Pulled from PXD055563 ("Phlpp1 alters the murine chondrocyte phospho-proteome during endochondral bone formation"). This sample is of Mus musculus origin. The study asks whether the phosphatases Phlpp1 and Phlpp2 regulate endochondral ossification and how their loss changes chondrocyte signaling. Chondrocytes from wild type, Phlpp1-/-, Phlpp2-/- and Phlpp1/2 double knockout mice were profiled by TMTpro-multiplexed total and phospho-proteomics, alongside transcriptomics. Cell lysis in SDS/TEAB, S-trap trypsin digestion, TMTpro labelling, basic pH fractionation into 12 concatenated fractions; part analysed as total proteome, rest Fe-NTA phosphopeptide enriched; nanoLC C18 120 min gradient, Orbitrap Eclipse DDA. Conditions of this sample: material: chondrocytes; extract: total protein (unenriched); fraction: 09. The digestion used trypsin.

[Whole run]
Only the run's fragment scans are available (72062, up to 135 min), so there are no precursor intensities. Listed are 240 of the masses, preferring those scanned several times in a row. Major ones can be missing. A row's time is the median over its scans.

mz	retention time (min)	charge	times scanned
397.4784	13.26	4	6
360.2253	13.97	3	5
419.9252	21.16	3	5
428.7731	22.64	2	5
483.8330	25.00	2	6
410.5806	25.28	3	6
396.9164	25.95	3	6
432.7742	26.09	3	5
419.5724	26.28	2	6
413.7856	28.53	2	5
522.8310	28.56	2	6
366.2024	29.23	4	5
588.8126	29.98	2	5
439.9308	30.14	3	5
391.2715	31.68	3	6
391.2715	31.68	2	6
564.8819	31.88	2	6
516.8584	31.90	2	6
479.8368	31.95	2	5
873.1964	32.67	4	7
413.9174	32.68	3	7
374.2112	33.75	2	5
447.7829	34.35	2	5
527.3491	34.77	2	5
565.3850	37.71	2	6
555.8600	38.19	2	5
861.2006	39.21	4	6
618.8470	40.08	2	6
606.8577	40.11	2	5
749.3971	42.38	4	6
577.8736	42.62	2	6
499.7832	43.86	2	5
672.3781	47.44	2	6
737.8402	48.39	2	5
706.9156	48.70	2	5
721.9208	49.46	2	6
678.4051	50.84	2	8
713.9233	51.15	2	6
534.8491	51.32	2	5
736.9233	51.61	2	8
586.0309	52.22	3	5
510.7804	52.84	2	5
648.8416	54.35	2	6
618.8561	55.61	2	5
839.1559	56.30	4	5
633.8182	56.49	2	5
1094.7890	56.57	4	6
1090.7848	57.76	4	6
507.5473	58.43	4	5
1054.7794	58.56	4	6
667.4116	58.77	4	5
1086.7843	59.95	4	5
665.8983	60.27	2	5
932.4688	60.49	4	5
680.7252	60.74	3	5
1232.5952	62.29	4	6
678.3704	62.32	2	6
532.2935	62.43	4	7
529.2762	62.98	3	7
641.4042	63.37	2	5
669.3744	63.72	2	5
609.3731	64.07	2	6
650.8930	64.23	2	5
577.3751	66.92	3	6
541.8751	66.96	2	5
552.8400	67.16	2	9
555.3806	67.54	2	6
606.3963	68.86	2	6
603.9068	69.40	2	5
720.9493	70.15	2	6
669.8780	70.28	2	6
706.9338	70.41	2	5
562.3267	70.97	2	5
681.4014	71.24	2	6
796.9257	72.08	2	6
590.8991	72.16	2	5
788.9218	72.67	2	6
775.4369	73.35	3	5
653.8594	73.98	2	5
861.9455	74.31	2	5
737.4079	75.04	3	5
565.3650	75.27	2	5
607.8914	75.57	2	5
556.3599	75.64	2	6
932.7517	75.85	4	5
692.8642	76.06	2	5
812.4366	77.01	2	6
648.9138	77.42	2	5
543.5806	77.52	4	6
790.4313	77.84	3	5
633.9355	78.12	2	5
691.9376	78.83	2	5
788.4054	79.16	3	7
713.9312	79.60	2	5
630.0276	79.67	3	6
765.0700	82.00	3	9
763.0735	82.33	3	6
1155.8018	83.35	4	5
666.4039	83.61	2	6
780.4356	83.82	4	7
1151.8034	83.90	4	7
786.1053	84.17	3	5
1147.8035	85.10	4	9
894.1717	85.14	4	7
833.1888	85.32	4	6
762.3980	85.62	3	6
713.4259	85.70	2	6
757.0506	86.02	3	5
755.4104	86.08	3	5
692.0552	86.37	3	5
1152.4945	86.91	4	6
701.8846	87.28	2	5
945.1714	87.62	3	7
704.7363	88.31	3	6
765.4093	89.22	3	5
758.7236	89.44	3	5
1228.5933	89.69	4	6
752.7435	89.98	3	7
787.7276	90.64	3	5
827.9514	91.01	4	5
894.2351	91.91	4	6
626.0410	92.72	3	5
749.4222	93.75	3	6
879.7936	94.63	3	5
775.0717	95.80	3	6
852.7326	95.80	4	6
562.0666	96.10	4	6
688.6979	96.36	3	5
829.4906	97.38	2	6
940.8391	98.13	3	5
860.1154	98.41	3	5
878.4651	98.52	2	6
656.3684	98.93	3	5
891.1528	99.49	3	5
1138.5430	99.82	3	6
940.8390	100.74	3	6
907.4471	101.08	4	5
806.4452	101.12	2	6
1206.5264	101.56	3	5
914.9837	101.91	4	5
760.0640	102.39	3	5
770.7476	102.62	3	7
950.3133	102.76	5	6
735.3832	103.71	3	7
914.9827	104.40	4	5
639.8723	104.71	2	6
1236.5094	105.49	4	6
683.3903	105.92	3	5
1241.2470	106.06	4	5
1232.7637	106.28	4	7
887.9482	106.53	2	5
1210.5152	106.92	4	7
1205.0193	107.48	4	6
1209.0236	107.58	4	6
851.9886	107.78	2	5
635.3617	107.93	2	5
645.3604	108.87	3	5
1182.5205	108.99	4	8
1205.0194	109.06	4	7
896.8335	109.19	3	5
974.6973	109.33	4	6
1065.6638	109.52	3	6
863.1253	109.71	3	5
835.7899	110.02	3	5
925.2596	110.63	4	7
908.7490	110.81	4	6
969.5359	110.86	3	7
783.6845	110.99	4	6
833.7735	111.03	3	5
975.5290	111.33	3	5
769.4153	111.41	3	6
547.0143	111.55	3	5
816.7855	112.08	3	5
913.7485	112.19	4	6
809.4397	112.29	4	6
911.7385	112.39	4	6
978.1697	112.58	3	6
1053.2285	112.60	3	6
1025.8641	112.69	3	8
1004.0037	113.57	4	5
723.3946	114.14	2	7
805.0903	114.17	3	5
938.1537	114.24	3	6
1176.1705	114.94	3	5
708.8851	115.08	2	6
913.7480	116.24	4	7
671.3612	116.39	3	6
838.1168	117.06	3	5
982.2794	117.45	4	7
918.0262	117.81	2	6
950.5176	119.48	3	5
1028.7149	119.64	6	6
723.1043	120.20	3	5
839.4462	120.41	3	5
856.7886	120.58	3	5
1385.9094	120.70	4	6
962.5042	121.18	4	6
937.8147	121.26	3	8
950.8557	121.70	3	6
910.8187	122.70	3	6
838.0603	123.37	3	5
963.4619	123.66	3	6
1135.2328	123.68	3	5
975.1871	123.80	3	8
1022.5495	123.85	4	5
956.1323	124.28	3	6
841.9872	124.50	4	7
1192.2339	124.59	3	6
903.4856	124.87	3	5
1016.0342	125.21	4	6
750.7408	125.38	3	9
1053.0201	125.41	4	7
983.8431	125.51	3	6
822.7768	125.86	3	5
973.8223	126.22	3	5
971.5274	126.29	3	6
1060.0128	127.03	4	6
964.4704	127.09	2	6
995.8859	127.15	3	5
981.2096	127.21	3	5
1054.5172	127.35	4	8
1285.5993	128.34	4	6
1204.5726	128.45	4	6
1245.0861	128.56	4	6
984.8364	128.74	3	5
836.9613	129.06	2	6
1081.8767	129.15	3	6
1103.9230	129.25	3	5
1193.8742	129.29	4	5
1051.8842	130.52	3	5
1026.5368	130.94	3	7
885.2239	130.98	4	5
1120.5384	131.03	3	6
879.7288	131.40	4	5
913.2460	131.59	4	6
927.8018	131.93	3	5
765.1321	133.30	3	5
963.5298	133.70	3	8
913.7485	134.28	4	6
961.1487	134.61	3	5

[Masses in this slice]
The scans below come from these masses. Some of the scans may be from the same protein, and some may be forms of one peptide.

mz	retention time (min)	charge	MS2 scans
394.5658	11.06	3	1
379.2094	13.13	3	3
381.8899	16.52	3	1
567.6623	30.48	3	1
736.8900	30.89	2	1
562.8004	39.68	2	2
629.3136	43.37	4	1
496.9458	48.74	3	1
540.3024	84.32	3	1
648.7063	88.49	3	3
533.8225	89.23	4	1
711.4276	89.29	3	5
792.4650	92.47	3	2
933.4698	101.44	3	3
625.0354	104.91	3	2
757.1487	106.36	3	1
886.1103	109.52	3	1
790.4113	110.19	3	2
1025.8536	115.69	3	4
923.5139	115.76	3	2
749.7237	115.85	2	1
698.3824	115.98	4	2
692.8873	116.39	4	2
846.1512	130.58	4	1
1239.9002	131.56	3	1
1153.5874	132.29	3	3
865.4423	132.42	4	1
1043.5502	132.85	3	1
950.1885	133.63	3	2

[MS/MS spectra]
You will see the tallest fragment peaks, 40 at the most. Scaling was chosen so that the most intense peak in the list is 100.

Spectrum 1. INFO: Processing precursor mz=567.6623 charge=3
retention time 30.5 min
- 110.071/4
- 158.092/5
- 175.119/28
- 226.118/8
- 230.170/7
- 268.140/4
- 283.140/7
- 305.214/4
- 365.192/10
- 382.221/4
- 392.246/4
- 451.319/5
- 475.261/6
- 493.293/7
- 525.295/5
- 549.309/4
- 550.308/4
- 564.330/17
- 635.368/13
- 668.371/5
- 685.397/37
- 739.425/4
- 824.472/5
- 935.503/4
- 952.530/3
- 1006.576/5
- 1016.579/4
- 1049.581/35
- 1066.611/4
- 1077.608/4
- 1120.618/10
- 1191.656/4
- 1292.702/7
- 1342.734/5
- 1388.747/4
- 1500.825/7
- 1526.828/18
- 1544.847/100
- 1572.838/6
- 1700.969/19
Interpreted peaks: y1-17 158.092, y1 175.119, internal PQ 226.118, whole tag 305.214, internal PQR 382.221, b1 392.246, y4 475.261, b2 493.293, y9-17^2 525.295, b3 564.330, b4 635.368, y6-17 668.371, y6 685.397, y7-17 824.472, y8-17 952.530, b7 1016.579, y9-17 1049.581, y9 1066.611, y10-17 1120.618, y11-17 1191.656, y12-17 1292.702, parent 1700.969
Peptide: (+304.21)-STAAPQRPIATQR
Certainty: 0.99
From: Microtubule-associated protein RP/EB family member 1 (Mapre1, Q61166)

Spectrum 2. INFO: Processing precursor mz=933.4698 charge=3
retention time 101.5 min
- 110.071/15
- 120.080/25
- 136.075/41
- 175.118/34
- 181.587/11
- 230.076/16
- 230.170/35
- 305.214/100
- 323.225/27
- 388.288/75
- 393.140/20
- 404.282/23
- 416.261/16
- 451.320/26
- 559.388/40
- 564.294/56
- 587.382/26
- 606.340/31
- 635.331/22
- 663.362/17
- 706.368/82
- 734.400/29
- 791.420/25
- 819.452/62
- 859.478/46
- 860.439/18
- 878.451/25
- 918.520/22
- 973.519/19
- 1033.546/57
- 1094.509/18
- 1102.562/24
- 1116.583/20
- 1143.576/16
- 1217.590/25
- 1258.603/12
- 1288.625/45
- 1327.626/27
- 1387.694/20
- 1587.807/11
Interpreted peaks: imm F 120.080, y1 175.118, whole tag 305.214, b1 404.282, y4 416.261, b3 606.340, b4 663.362, b5 734.400, b6 791.420, y8 859.478, b7-18 860.439, b7 878.451, y9 973.519, b9-18 1094.509, y10 1102.562, y11 1217.590, y12 1288.625, y13 1387.694, y15 1587.807
Peptide: (+304.21)-VSN(+0.98)GAGSM(+15.99)SVSLVADENPFAQGALR
Certainty: 0.98
From: Gelsolin (Gsn, P13020)

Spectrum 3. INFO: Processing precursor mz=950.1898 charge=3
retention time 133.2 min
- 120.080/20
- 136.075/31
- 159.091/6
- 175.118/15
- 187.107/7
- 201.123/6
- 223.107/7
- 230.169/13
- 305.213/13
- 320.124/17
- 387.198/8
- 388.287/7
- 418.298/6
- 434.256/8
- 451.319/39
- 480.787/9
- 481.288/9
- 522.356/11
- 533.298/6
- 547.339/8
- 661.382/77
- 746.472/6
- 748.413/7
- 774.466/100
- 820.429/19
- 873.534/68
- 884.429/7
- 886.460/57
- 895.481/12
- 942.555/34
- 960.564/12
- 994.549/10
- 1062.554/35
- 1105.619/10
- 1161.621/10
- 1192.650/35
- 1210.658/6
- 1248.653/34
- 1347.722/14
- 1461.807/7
Interpreted peaks: imm Y 136.075, y1 175.118, internal VS 187.107, internal SL 201.123, whole tag 305.213, b1 434.256, b2 547.339, b3 661.382, a4 746.472, b4 774.466, y7-64 820.429, b5 873.534, y7 884.429, b6-18 942.555, b6 960.564, y9-64 1062.554, b7-18 1105.619, y10-64 1161.621, b8-18 1192.650, b8 1210.658, y11-64 1248.653, y12-64 1347.722
Peptide: (+304.21)-ELNIVSYSLLVSVLEYQTAVM(+15.99)R picked at isotope +1
Certainty: 0.90
From: Coatomer subunit beta' (Copb2, O55029)

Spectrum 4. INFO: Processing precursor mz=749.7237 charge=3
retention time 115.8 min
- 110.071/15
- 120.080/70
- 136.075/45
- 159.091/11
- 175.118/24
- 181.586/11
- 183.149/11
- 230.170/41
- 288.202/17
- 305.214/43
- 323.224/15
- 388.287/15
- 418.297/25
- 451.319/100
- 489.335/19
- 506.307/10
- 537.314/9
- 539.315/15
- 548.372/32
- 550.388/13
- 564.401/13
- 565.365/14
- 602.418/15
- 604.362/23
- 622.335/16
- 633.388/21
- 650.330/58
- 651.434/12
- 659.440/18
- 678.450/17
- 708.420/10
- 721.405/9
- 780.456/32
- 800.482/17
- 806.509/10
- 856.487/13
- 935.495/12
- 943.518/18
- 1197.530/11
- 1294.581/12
Interpreted peaks: imm F 120.080, y1 175.118, y2 288.202, whole tag 305.214, b1 418.297, b2 489.335, y4 506.307, b3 602.418, b4 659.440, b5 806.509, y11 1197.530, y12 1294.581
Peptide: (+304.21)-LAIGFFPGSSQGC(+57.02)DAFLR
Certainty: 0.99
From: Lysine-specific demethylase 4B (Kdm4b, Q91VY5)

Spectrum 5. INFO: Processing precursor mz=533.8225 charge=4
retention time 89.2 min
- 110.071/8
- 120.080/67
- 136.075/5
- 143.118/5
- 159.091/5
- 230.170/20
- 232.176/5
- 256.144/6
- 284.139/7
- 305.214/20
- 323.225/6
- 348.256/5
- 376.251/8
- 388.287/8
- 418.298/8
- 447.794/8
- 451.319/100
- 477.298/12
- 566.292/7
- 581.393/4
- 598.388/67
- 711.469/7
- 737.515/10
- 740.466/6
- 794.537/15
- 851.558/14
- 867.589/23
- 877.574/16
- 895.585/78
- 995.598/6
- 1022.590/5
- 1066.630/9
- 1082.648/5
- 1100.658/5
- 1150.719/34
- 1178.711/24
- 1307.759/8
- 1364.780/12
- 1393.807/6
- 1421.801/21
Interpreted peaks: imm F 120.080, imm W 159.091, internal PW-28 256.144, internal PW 284.139, whole tag 305.214, y1 451.319, y2 598.388, y3 711.469, b1 737.515, b2 794.537, a3 867.589, b3-18 877.574, b3 895.585, parent^2 1066.630, a5 1150.719, b5 1178.711, b6 1307.759, b7 1364.780, a8 1393.807, b8 1421.801
Peptide: (+304.21)-K(+304.21)GTPWEGGLFK(+304.21)
Certainty: 0.99
From: SUMO-conjugating enzyme UBC9 (Ube2i, P63280)

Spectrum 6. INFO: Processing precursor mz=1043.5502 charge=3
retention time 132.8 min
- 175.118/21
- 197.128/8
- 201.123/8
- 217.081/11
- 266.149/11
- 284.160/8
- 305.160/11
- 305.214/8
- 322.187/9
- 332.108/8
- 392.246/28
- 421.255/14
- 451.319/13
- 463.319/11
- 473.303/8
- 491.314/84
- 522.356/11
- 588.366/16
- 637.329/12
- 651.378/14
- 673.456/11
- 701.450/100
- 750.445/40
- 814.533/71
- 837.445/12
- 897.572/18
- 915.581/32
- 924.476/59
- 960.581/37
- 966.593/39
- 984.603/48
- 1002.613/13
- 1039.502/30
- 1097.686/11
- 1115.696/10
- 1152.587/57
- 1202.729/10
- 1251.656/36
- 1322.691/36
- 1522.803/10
Interpreted peaks: y1 175.118, internal VP 197.128, internal SL 201.123, internal SE 217.081, y2-17 305.160, whole tag 305.214, y2 322.187, internal SED 332.108, b1 392.246, y3 421.255, a2 463.319, b2-18 473.303, b2 491.314, b3 588.366, y5 637.329, a4 673.456, b4 701.450, b5 814.533, y7 837.445, b6-18 897.572, b6 915.581, y8 924.476, b7-18 984.603, b7 1002.613, y9 1039.502, b8-18 1097.686, b8 1115.696, y10 1152.587, b9 1202.729, y11 1251.656, y12 1322.691, y14 1522.803
Peptide: (+304.21)-SVPLLTSLSEDC(+57.02)SLAVLDSSLSEVFR
Certainty: 0.99
From: Methylosome protein WDR77 (Wdr77, Q99J09)

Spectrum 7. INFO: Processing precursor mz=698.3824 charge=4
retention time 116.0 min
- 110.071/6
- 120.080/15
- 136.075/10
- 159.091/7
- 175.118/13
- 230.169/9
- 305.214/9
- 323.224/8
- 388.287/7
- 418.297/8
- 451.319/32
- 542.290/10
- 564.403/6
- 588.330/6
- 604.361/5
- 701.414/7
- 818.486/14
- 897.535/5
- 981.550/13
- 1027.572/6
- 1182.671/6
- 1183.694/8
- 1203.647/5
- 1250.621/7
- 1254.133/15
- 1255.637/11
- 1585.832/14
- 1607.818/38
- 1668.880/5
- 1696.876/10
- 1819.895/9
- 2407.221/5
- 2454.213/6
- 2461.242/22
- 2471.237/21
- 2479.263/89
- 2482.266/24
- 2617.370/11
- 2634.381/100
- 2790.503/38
Interpreted peaks: imm F 120.080, imm Y 136.075, y1 175.118, whole tag 305.214, y8 818.486, y9 981.550, b5 1183.694, y15 1607.818, a10 1668.880, b10 1696.876, y17 1819.895, parent 2790.503
Peptide: (+304.21)-SFK(+304.21)PDFGAESIYGGFLLGVR + a sodium ion in place of a proton (+21.982 Da) (site open)
Certainty: 0.40
From: Coatomer subunit beta' (Copb2, O55029), if the peptide is right

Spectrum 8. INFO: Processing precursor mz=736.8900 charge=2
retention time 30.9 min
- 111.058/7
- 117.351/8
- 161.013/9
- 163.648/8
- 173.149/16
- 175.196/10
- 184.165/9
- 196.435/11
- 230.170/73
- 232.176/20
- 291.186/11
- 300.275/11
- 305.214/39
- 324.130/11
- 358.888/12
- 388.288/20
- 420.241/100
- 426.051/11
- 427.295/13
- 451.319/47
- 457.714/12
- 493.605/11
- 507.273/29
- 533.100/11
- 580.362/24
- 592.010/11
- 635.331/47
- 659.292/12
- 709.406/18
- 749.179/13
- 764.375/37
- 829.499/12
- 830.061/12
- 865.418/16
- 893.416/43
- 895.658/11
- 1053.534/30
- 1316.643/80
Interpreted peaks: whole tag 305.214, b1 420.241, y1 451.319, b2 507.273, y2 580.362, b3 635.331, y3 709.406, b4 764.375, a5 865.418, b5 893.416, y6 1053.534
Peptide: (+304.21)-DSQEEEK(+304.21)
Certainty: 0.99
From: Gelsolin (Gsn, P13020)

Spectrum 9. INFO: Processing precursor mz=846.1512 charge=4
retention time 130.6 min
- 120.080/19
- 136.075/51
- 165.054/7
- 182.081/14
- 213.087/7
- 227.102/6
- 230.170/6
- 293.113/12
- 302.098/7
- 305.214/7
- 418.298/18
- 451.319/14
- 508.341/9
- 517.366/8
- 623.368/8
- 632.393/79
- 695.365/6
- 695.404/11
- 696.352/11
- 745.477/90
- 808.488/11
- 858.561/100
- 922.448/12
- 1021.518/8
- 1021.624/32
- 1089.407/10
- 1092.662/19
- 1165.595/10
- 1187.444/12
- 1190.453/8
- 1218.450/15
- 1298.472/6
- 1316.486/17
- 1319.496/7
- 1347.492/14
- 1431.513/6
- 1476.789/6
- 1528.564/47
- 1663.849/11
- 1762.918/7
Interpreted peaks: imm F 120.080, imm Y 136.075, y1 182.081, internal PD 213.087, y2-18 293.113, internal DEG 302.098, whole tag 305.214, b1 418.298, b2 517.366, b3 632.393, b4 745.477, b5 858.561, b6 1021.624, b7 1092.662, y10 1187.444, y11-18 1298.472, y11 1316.486, y12 1431.513, b11-18 1476.789, y13 1528.564
Peptide: (+304.21)-IVDILYATDEGFVIPDEGGPQEEQEEY, carrying a sodium ion in place of a proton (+21.982 Da) at an undetermined site
Certainty: 0.40
From: Microtubule-associated protein RP/EB family member 1 (Mapre1, Q61166), if the peptide is right

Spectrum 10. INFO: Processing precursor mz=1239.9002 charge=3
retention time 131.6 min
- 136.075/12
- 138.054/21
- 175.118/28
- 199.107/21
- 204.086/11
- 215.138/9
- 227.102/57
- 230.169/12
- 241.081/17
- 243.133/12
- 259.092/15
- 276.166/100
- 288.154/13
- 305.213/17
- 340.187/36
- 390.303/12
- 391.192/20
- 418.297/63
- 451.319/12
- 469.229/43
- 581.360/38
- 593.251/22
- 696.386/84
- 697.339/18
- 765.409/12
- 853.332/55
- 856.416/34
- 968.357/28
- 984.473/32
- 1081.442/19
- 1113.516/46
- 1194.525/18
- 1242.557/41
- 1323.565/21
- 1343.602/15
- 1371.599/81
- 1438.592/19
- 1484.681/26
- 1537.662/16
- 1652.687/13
Interpreted peaks: imm Y 136.075, y1 175.118, internal PE-28 199.107, internal EI-28 215.138, internal PE 227.102, internal EE-18 241.081, internal EI 243.133, internal EE 259.092, y2 276.166, whole tag 305.213, internal EIP 340.187, a1 390.303, y3 391.192, b1 418.297, internal EEIP 469.229, b2 581.360, y5 593.251, b3 696.386, internal PELEID 697.339, y7 853.332, b4 856.416, y8 968.357, b5 984.473, y9 1081.442, b6 1113.516, y10 1194.525, b7 1242.557, y11 1323.565, a8 1343.602, b8 1371.599, y12 1438.592, b9 1484.681, y13 1537.662, y14 1652.687
Peptide: (+304.21)-LYDC(+57.02)QEEEIPELEIDVDELLDMESDDTR
Certainty: 0.99
From: Protein phosphatase 1 regulatory subunit 14B (Ppp1r14b, Q62084)

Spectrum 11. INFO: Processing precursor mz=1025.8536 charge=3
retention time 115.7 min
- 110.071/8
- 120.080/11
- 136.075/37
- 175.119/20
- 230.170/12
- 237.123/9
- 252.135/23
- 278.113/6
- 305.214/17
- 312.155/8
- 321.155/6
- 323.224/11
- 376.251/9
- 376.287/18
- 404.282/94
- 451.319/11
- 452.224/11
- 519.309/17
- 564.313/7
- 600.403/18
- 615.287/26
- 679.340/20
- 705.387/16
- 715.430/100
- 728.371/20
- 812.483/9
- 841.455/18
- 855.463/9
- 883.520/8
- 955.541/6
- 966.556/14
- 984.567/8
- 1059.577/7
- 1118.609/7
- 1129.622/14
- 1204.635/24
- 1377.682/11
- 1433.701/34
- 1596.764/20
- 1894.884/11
Interpreted peaks: imm F 120.080, imm Y 136.075, y1 175.119, internal YN 278.113, whole tag 305.214, internal PVD 312.155, y2-17 321.155, a1 376.287, b1 404.282, y3 452.224, b3 600.403, y4 615.287, b4 715.430, y5 728.371, b5 812.483, y6 841.455, b6 883.520, b7-18 966.556, b7 984.567, b8-18 1129.622, y12 1433.701, y13 1596.764
Peptide: (+304.21)-VPVDPATYGQFYGGDSYIILYNYR
Certainty: 0.99
From: Gelsolin (Gsn, P13020)

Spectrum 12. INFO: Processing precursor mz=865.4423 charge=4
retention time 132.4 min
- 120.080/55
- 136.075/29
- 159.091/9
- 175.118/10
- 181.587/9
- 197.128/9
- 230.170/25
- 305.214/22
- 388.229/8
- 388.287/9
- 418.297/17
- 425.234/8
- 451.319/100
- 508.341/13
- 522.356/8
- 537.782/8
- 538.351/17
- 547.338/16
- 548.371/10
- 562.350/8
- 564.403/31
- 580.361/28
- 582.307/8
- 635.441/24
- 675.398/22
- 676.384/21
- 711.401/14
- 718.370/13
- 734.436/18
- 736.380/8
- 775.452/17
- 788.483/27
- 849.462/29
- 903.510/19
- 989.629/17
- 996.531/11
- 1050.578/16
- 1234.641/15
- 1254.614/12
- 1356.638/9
Interpreted peaks: imm F 120.080, imm Y 136.075, whole tag 305.214, b1 418.297, y1 451.319, b2 547.338, y2 564.403, y3 635.441, b3 675.398, b4 788.483, y7 989.629, b9 1234.641
Peptide: (+304.21)-IEQLC(+57.02)SGAAYC(+57.02)QFMDMLFPGSIALK(+304.21)
Certainty: 0.90
From: Microtubule-associated protein RP/EB family member 1 (Mapre1, Q61166)

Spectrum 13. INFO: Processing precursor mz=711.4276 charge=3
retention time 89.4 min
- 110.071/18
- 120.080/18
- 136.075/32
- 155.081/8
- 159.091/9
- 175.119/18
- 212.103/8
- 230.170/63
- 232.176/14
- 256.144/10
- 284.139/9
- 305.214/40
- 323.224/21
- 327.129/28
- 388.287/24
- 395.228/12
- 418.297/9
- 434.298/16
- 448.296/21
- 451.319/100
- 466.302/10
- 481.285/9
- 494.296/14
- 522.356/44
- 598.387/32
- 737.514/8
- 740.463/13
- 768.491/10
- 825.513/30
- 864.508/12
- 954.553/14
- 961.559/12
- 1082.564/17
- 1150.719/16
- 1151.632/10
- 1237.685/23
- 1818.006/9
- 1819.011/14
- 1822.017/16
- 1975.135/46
Same neutral mass as scan 5, at another charge and at about the same time. Shared peaks include scan 5's b1, y1 and y2.
Interpreted peaks: imm F 120.080, imm W 159.091, whole tag 305.214, b3^2 448.296, y1 451.319, y2 598.387, b1 737.514, y4 768.491, y5 825.513, y6 954.553, y8 1237.685
Peptide: (+304.21)-K(+304.21)GTPWEGGLFK(+304.21)
Certainty: 0.99
From: SUMO-conjugating enzyme UBC9 (Ube2i, P63280)

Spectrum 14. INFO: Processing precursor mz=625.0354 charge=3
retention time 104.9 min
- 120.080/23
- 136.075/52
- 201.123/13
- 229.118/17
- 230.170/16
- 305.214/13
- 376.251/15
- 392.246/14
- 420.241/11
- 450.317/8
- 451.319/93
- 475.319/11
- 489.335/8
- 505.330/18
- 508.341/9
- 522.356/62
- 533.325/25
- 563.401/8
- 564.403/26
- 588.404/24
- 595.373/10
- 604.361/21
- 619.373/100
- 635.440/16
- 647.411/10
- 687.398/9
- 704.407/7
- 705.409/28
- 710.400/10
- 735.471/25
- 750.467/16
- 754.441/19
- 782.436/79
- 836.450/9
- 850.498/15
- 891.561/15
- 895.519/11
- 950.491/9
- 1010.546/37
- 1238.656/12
Interpreted peaks: imm Y 136.075, internal ID-28 201.123, internal ID 229.118, whole tag 305.214, b1 392.246, y1 451.319, b2 505.330, y2 522.356, b3 619.373, y3 635.440, y4 750.467, a4 754.441, b4 782.436, b5 895.519, b6 1010.546, b8 1238.656
Peptide: (+304.21)-SLNYIDLDLAK(+304.21)
Certainty: 0.99
From: Insulin receptor substrate 1 (Irs1, P35569)
Probably mixed in: (+304.21)-ALDTMNFDVIK(+304.21) (3+), giving b2 489.335, y2 564.403, b3 604.361, b4 705.409, b5 836.450, b6 950.491

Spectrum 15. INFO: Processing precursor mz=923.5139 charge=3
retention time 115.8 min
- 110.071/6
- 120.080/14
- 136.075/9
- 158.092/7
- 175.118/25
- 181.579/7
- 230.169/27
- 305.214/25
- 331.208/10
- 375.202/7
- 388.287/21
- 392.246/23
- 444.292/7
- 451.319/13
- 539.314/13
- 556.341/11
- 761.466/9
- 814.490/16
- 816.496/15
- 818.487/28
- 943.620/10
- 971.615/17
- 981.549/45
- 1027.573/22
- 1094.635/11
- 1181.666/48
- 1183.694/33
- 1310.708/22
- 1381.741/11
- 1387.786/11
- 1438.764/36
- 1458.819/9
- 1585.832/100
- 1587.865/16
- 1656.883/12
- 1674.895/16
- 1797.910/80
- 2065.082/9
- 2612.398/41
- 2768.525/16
Interpreted peaks: imm F 120.080, imm Y 136.075, y1-17 158.092, y1 175.118, whole tag 305.214, y3 331.208, internal GGFL 375.202, b1 392.246, y4 444.292, b2 539.314, y7 761.466, y8 818.487, a3 943.620, b3 971.615, y9 981.549, y10 1094.635, y11 1181.666, b5 1183.694, y12 1310.708, y13 1381.741, b7 1387.786, y14 1438.764, b8 1458.819, y15 1585.832, b9 1587.865, b10-18 1656.883, b10 1674.895, y17 1797.910, b14 2065.082, parent 2768.525
Peptide: (+304.21)-SFK(+304.21)PDFGAESIYGGFLLGVR
Certainty: 0.99
From: Coatomer subunit beta' (Copb2, O55029)

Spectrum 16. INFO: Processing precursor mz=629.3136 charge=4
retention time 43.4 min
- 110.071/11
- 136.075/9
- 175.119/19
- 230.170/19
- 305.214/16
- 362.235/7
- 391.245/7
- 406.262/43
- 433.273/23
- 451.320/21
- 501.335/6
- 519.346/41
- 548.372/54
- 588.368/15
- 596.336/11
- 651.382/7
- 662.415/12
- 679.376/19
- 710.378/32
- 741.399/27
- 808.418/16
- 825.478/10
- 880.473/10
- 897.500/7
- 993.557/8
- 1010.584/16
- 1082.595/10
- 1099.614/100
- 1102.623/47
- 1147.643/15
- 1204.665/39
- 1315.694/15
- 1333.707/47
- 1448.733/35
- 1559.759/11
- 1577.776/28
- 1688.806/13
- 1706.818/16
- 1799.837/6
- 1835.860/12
Interpreted peaks: imm H 110.071, y1 175.119, whole tag 305.214, b1 406.262, b2-18 501.335, b2 519.346, a3 651.382, b3 679.376, y7 741.399, b4 808.418, y8-17 880.473, y8 897.500, y9-17 993.557, y9 1010.584, y10 1147.643, y11 1204.665, y12-18 1315.694, y12 1333.707, y13 1448.733, y14-18 1559.759, y14 1577.776, y15-18 1688.806, y15 1706.818, y16 1835.860
Peptide: (+304.21)-TLC(+57.02)EEEDEGHIRPQQAAAR
Certainty: 0.99
From: EH domain-binding protein 1-like protein 1 (Ehbp1l1, Q99MS7)

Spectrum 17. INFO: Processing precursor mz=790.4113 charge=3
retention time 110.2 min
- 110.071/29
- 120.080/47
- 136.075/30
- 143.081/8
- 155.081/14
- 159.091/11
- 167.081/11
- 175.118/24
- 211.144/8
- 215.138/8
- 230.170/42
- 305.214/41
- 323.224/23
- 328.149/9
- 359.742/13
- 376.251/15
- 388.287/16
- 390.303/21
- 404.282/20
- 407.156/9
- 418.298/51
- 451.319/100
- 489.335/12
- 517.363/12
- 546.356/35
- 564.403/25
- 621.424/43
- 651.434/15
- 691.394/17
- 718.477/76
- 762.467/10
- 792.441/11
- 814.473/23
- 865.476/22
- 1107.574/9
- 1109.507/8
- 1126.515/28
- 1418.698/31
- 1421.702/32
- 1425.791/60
Interpreted peaks: imm F 120.080, imm Y 136.075, b2 143.081, whole tag 305.214, internal PTE 328.149, y4^2 359.742, internal YEN 407.156, y1 451.319, y2 564.403, y3 621.424, y4 718.477
Peptide: AAESLADPTEYENLFPGLK(+304.21)
Certainty: 0.90
From: Coatomer subunit beta' (Copb2, O55029)

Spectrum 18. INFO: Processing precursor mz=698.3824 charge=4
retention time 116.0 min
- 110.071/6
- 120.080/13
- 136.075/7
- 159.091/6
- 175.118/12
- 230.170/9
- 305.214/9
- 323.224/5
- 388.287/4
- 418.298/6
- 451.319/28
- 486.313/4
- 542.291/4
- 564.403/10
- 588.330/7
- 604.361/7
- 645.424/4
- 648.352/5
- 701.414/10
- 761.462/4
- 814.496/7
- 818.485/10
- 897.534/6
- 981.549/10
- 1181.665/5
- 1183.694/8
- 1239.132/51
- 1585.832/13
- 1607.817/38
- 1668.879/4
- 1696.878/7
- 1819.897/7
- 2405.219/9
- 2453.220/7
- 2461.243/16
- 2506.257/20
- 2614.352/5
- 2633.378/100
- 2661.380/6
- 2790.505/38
Interpreted peaks: imm F 120.080, imm Y 136.075, y1 175.118, whole tag 305.214, b3^2 486.313, y7 761.462, y8 818.485, y9 981.549, y11 1181.665, b5 1183.694, y15 1607.817, a10 1668.879, b10 1696.878, y17 1819.897, parent 2790.505
Peptide: (+304.21)-SFK(+304.21)PDFGAESIYGGFLLGVR + a sodium ion in place of a proton (+21.982 Da) (site open)
Certainty: 0.40
From: Coatomer subunit beta' (Copb2, O55029), if the peptide is right

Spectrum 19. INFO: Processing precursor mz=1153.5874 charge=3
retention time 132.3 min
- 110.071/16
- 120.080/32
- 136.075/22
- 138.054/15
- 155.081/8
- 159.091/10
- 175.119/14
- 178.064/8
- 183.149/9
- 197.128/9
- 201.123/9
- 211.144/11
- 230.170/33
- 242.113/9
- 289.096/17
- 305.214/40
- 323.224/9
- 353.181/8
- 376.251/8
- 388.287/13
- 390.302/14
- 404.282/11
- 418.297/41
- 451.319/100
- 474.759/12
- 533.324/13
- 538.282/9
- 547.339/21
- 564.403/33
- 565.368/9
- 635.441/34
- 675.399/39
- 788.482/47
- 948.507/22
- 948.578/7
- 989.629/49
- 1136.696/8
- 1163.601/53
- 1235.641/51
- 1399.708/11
The same neutral mass as scan 12, at another charge and at about the same time. The peaks in common include that scan's b1, b2, b3, b4, y1, y2, y3 and y7.
Interpreted peaks: imm F 120.080, imm Y 136.075, internal PG 155.081, internal SI 201.123, internal PGS 242.113, internal C(+57.02)Q 289.096, whole tag 305.214, a1 390.302, b1 418.297, y1 451.319, b2 547.339, y2 564.403, y3 635.441, b3 675.399, b4 788.482, b5 948.507, y7 989.629, y8 1136.696, b8 1163.601
Peptide: (+304.21)-IEQLC(+57.02)SGAAYC(+57.02)QFMDMLFPGSIALK(+304.21)
Certainty: 0.90
From: Microtubule-associated protein RP/EB family member 1 (Mapre1, Q61166)

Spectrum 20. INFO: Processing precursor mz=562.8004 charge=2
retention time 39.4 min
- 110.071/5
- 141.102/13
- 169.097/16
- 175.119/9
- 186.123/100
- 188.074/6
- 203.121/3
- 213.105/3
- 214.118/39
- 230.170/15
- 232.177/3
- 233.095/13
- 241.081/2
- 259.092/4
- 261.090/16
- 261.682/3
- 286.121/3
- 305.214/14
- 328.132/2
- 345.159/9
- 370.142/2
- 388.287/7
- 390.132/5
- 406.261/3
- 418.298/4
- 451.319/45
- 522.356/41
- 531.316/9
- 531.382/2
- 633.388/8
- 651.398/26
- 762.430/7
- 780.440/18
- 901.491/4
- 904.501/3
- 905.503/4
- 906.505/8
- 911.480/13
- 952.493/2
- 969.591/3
Interpreted peaks: a2 186.123, b2 214.118, internal ME-28 233.095, internal EE-18 241.081, internal EE 259.092, internal ME 261.090, whole tag 305.214, b3-17 328.132, b3 345.159, internal MEE 390.132, y1 451.319, y2 522.356, y3-18 633.388, y3 651.398, y4-18 762.430, y4 780.440, y5 911.480
Peptide: NVMEEAK(+304.21)
Certainty: 0.99
From: Coatomer subunit beta' (Copb2, O55029)

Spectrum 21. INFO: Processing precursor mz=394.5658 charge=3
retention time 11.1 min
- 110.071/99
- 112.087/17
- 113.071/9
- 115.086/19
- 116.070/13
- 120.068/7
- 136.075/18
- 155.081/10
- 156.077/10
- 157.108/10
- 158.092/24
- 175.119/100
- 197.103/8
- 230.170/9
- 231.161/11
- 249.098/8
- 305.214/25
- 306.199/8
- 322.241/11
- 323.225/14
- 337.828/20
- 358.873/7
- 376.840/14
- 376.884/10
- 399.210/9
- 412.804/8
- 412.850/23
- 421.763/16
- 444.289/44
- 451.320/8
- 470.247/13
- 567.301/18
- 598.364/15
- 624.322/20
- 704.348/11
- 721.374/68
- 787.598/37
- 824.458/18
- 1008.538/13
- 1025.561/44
Interpreted peaks: imm H 110.071, imm R-17 112.087, internal PG 155.081, y1-18 157.108, y1-17 158.092, y1 175.119, b1^2 231.161, whole tag 305.214, y3 399.210, y4 470.247, y5 567.301, b3-17 598.364, y6 624.322, y7-17 704.348, y7 721.374
Peptide: (+304.21)-RPGPASHR
Certainty: 0.99
From: Lysine-specific demethylase 4B (Kdm4b, Q91VY5)

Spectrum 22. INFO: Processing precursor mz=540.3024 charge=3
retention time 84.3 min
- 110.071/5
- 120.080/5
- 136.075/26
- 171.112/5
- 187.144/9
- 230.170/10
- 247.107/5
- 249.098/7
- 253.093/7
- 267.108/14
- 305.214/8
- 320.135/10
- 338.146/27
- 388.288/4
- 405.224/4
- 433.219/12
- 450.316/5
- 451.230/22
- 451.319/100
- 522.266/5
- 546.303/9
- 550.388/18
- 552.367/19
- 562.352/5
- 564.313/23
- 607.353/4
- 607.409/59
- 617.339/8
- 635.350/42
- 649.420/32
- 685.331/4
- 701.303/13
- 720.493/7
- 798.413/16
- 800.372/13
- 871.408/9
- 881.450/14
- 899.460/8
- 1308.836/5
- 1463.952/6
Interpreted peaks: imm H 110.071, imm F 120.080, b2 253.093, whole tag 305.214, y1 451.319, y2 552.367, y3 649.420, b6 701.303, b7 800.372, b8 871.408
Peptide: DHPFGFVAVPTK(+304.21)
Certainty: 0.99
From: SUMO-conjugating enzyme UBC9 (Ube2i, P63280)

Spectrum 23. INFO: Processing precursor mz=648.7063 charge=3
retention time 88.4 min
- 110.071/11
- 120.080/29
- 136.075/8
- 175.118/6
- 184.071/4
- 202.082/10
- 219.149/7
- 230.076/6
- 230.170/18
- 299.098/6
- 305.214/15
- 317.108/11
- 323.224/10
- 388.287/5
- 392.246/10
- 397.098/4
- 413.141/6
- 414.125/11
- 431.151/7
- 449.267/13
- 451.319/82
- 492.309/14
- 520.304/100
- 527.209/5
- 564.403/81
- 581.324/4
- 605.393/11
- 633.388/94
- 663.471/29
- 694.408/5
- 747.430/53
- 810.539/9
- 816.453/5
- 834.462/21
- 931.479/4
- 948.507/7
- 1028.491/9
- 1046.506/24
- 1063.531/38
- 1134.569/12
Interpreted peaks: imm F 120.080, internal NS-18 184.071, internal NS 202.082, internal ND 230.076, internal SND-18 299.098, whole tag 305.214, internal SND 317.108, b1 392.246, internal NSND 431.151, b2 449.267, y1 451.319, a3 492.309, b3 520.304, y2 564.403, a4 605.393, b4 633.388, y3 663.471, b5 747.430, y4 810.539, b6-18 816.453, b6 834.462, b7-17 931.479, b7 948.507, b8-17 1046.506, b8 1063.531, b9 1134.569
Peptide: (+304.21)-SGALNSNDAFVLK(+304.21)
Certainty: 0.99
From: Gelsolin (Gsn, P13020)

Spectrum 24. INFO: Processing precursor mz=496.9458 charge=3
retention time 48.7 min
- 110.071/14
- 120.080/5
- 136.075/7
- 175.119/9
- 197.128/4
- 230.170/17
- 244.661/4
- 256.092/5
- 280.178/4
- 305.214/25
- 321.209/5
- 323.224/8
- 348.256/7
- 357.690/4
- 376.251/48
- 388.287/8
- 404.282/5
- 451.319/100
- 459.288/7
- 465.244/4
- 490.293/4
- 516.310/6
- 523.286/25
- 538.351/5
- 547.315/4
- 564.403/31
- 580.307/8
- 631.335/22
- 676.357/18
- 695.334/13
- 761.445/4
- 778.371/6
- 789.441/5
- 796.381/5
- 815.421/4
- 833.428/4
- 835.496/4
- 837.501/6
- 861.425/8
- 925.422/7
Interpreted peaks: whole tag 305.214, a1 348.256, b1 376.251, y1 451.319, b2-64 459.288, b3-64 516.310, b2 523.286, y2 564.403, b3 580.307, b4-64 631.335, b4 695.334, b5-18 778.371, b5 796.381, b6-64 861.425, b6 925.422
Peptide: (+304.21)-AM(+15.99)GDTEIK(+304.21)
Certainty: 0.99
From: Coatomer subunit beta' (Copb2, O55029)

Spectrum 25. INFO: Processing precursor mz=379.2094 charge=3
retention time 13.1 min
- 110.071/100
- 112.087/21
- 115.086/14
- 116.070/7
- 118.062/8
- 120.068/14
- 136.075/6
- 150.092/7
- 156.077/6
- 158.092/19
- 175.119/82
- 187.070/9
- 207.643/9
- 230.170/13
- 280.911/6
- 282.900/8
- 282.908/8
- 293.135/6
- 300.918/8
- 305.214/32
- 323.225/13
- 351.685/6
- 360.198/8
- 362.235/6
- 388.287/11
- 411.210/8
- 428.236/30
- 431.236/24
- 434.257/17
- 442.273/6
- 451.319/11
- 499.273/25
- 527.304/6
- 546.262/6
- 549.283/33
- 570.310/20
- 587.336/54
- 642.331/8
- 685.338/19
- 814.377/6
Interpreted peaks: imm R-17 112.087, y1-17 158.092, y1 175.119, internal DA 187.070, whole tag 305.214, y6^2 351.685, y3-17 428.236, b1 434.257, y4-17 499.273, b2 549.283, y5-17 570.310, y5 587.336, y6-17 685.338
Peptide: (+304.21)-EDAANRR
Certainty: 0.90
From: Gelsolin (Gsn, P13020)

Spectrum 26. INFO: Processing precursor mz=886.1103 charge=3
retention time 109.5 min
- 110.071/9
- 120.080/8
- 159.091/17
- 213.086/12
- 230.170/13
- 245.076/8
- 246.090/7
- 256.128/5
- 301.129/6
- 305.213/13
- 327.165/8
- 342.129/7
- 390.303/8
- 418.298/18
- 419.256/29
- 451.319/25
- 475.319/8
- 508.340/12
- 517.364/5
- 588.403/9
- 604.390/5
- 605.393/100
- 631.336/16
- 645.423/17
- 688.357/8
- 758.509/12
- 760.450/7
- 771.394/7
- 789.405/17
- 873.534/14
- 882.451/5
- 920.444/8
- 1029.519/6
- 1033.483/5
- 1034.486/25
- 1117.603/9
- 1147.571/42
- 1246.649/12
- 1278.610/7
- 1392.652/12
Interpreted peaks: imm W 159.091, internal PD 213.086, internal MN 246.090, internal NW 301.129, whole tag 305.213, b1 419.256, y1 451.319, y2 508.340, y3 605.393, b3 631.336, b4 688.357, b5-18 771.394, b5 789.405, b6 920.444, b7 1034.486, b8 1147.571, y8-18 1246.649, b9 1278.610, b10 1392.652
Peptide: (+304.21)-NPDGTMNLMNWEC(+57.02)AIPGK(+304.21)
Certainty: 0.99
From: SUMO-conjugating enzyme UBC9 (Ube2i, P63280)

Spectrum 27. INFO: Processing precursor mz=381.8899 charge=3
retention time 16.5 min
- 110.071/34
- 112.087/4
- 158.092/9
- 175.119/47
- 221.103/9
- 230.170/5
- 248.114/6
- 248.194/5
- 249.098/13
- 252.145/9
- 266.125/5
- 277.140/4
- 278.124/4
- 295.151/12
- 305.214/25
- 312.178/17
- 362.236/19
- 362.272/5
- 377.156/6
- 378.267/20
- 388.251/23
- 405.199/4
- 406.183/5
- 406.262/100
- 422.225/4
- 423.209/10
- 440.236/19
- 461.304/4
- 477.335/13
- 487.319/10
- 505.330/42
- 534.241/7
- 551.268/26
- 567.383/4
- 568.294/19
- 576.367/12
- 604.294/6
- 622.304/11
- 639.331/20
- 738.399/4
Interpreted peaks: imm H 110.071, imm R-17 112.087, y1-17 158.092, y1 175.119, internal QH 266.125, y2-17 295.151, whole tag 305.214, y2 312.178, a1 378.267, b1 406.262, y3-18 422.225, y3-17 423.209, y3 440.236, a2 477.335, b2-18 487.319, b2 505.330, y4-17 551.268, y4 568.294, b3 576.367, y5-17 622.304, y5 639.331, y6 738.399
Peptide: (+304.21)-TVAQQHR
Certainty: 0.99
From: EH domain-binding protein 1-like protein 1 (Ehbp1l1, Q99MS7)

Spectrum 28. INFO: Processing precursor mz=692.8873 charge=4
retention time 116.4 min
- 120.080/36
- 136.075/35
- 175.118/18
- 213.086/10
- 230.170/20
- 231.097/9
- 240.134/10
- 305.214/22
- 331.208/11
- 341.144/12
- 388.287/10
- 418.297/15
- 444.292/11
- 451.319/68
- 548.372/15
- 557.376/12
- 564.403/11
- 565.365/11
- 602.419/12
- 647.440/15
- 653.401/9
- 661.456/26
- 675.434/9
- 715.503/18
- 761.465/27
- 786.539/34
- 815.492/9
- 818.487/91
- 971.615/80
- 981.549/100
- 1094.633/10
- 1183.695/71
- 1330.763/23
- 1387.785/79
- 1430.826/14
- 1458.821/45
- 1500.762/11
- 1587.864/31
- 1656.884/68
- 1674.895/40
Same neutral mass as scan 15, at another charge. Shared peaks include that scan's b10, y1, y3, y4, y7, y8, y9 and y10.
Interpreted peaks: imm F 120.080, imm Y 136.075, y1 175.118, internal PD 213.086, whole tag 305.214, y3 331.208, y4 444.292, y5 557.376, y7 761.465, y8 818.487, b3 971.615, y9 981.549, y10 1094.633, b5 1183.695, b6 1330.763, b7 1387.785, a8 1430.826, b8 1458.821, b9 1587.864, b10-18 1656.884, b10 1674.895
Peptide: (+304.21)-SFK(+304.21)PDFGAESIYGGFLLGVR
Certainty: 0.99
From: Coatomer subunit beta' (Copb2, O55029)

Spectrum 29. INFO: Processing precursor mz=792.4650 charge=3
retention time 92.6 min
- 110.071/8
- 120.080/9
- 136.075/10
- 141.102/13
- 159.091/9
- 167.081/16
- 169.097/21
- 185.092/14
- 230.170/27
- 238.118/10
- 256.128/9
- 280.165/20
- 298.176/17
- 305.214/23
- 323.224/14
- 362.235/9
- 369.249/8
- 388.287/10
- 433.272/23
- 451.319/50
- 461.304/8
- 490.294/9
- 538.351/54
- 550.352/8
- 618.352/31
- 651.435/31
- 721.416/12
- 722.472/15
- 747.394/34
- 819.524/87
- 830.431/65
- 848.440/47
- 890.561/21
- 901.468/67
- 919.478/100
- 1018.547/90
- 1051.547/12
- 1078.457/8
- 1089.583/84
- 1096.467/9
Interpreted peaks: internal AP-28 141.102, internal PS-18 167.081, internal AP 169.097, internal PS 185.092, internal APS-18 238.118, internal APS 256.128, internal PSL-18 280.165, internal PSL 298.176, whole tag 305.214, b1 433.272, y1 451.319, b2 490.294, y2 538.351, b3 618.352, y3 651.435, y4 722.472, b4 747.394, y5 819.524, b5-18 830.431, b5 848.440, y6 890.561, b6-18 901.468, b6 919.478, b7 1018.547, b8 1089.583
Peptide: (+304.21)-QGQETAVAPSLVAPALSK(+304.21)
Certainty: 0.99
From: Microtubule-associated protein RP/EB family member 1 (Mapre1, Q61166)

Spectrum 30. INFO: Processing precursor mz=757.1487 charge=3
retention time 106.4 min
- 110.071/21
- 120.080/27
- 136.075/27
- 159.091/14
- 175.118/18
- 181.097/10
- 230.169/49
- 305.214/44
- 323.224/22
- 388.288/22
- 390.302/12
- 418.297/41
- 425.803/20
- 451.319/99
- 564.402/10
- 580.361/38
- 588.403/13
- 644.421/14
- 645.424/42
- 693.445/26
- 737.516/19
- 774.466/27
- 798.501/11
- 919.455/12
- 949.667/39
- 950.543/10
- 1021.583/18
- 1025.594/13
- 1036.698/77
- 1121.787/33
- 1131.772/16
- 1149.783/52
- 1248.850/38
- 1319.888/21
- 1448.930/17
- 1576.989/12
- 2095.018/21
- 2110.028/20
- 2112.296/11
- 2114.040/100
Interpreted peaks: whole tag 305.214, b2^2 425.803, y1 451.319, y2 580.361, y3 693.445, b1 737.516, b3 949.667, y5 950.543, y6 1021.583, b4 1036.698, a5 1121.787, b5-18 1131.772, b5 1149.783, b6 1248.850, b7 1319.888, b8 1448.930, b9 1576.989
Peptide: (+304.21)-K(+304.21)LVSIVAEQLEK(+304.21)
Certainty: 0.99
From: UDP-N-acetylglucosamine--peptide N-acetylglucosaminyltransferase 110 kDa subunit (Ogt, Q8CGY8)

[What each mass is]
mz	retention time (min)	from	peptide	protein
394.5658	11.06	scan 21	(+304.21)-RPGPASHR	Kdm4b
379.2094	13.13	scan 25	(+304.21)-EDAANRR	Gsn
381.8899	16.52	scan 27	(+304.21)-TVAQQHR	Ehbp1l1
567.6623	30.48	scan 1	(+304.21)-STAAPQRPIATQR	Mapre1
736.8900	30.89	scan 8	(+304.21)-DSQEEEK(+304.21)	Gsn
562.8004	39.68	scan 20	NVMEEAK(+304.21)	Copb2
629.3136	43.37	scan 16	(+304.21)-TLC(+57.02)EEEDEGHIRPQQAAAR	Ehbp1l1
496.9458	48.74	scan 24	(+304.21)-AM(+15.99)GDTEIK(+304.21)	Copb2
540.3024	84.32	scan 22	DHPFGFVAVPTK(+304.21)	Ube2i
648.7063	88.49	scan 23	(+304.21)-SGALNSNDAFVLK(+304.21)	Gsn
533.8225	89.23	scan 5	(+304.21)-K(+304.21)GTPWEGGLFK(+304.21)	Ube2i
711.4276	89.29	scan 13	(+304.21)-K(+304.21)GTPWEGGLFK(+304.21)	Ube2i
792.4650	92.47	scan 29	(+304.21)-QGQETAVAPSLVAPALSK(+304.21)	Mapre1
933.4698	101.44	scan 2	(+304.21)-VSN(+0.98)GAGSM(+15.99)SVSLVADENPFAQGALR	Gsn
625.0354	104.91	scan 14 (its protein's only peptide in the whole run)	(+304.21)-SLNYIDLDLAK(+304.21)	Irs1 (rests on one peptide)
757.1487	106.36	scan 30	(+304.21)-K(+304.21)LVSIVAEQLEK(+304.21)	Ogt
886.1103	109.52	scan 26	(+304.21)-NPDGTMNLMNWEC(+57.02)AIPGK(+304.21)	Ube2i
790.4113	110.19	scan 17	AAESLADPTEYENLFPGLK(+304.21)	Copb2
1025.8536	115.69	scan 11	(+304.21)-VPVDPATYGQFYGGDSYIILYNYR	Gsn
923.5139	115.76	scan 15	(+304.21)-SFK(+304.21)PDFGAESIYGGFLLGVR	Copb2
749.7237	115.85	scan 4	(+304.21)-LAIGFFPGSSQGC(+57.02)DAFLR	Kdm4b
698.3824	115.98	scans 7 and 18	(+304.21)-SFK(+304.21)PDFGAESIYGGFLLGVR plus a sodium ion in place of a proton (+21.982 Da), site not determined (only a guess)	Copb2, if the peptide is right
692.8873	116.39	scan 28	(+304.21)-SFK(+304.21)PDFGAESIYGGFLLGVR	Copb2
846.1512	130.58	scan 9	(+304.21)-IVDILYATDEGFVIPDEGGPQEEQEEY with a sodium ion in place of a proton (+21.982 Da); the site is not settled (only a guess)	Mapre1, if the peptide is right
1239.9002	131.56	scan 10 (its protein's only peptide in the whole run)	(+304.21)-LYDC(+57.02)QEEEIPELEIDVDELLDMESDDTR	Ppp1r14b (rests on one peptide)
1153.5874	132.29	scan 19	(+304.21)-IEQLC(+57.02)SGAAYC(+57.02)QFMDMLFPGSIALK(+304.21)	Mapre1
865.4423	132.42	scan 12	(+304.21)-IEQLC(+57.02)SGAAYC(+57.02)QFMDMLFPGSIALK(+304.21)	Mapre1
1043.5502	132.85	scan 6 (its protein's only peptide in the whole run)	(+304.21)-SVPLLTSLSEDC(+57.02)SLAVLDSSLSEVFR	Wdr77 (rests on one peptide)
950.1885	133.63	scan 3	(+304.21)-ELNIVSYSLLVSVLEYQTAVM(+15.99)R picked at isotope +1	Copb2

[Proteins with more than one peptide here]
- Scans 1, 12, 19 and 29: 3 peptides of Microtubule-associated protein RP/EB family member 1 (Mapre1, Q61166). These scans cover residues 35-59, 131-148 and 156-168 of its 268 residues. Scan 9 may belong here too.
- Scans 2, 8, 11, 23 and 25: 5 peptides of Gelsolin (Gsn, P13020). These scans cover residues 288-294, 301-325, 456-479, 583-595 and 712-718 of its 780 residues.
- Scans 3, 15, 17, 20, 24 and 28: 5 peptides of Coatomer subunit beta' (Copb2, O55029). These scans cover residues 329-336, 423-442, 579-600, 784-802 and 834-840 of its 905 residues. Scans 7 and 18 may belong here too.
- Scans 4 and 21: 2 peptides of Lysine-specific demethylase 4B (Kdm4b, Q91VY5). These scans cover residues 223-240 and 396-403 of its 1086 residues.
- Scans 5, 13, 22 and 26: 3 peptides of SUMO-conjugating enzyme UBC9 (Ube2i, P63280). These scans cover residues 19-59 of its 158 residues.
- Scans 16 and 27: 2 peptides of EH domain-binding protein 1-like protein 1 (Ehbp1l1, Q99MS7). These scans cover residues 219-237 and 1650-1656 of its 1716 residues.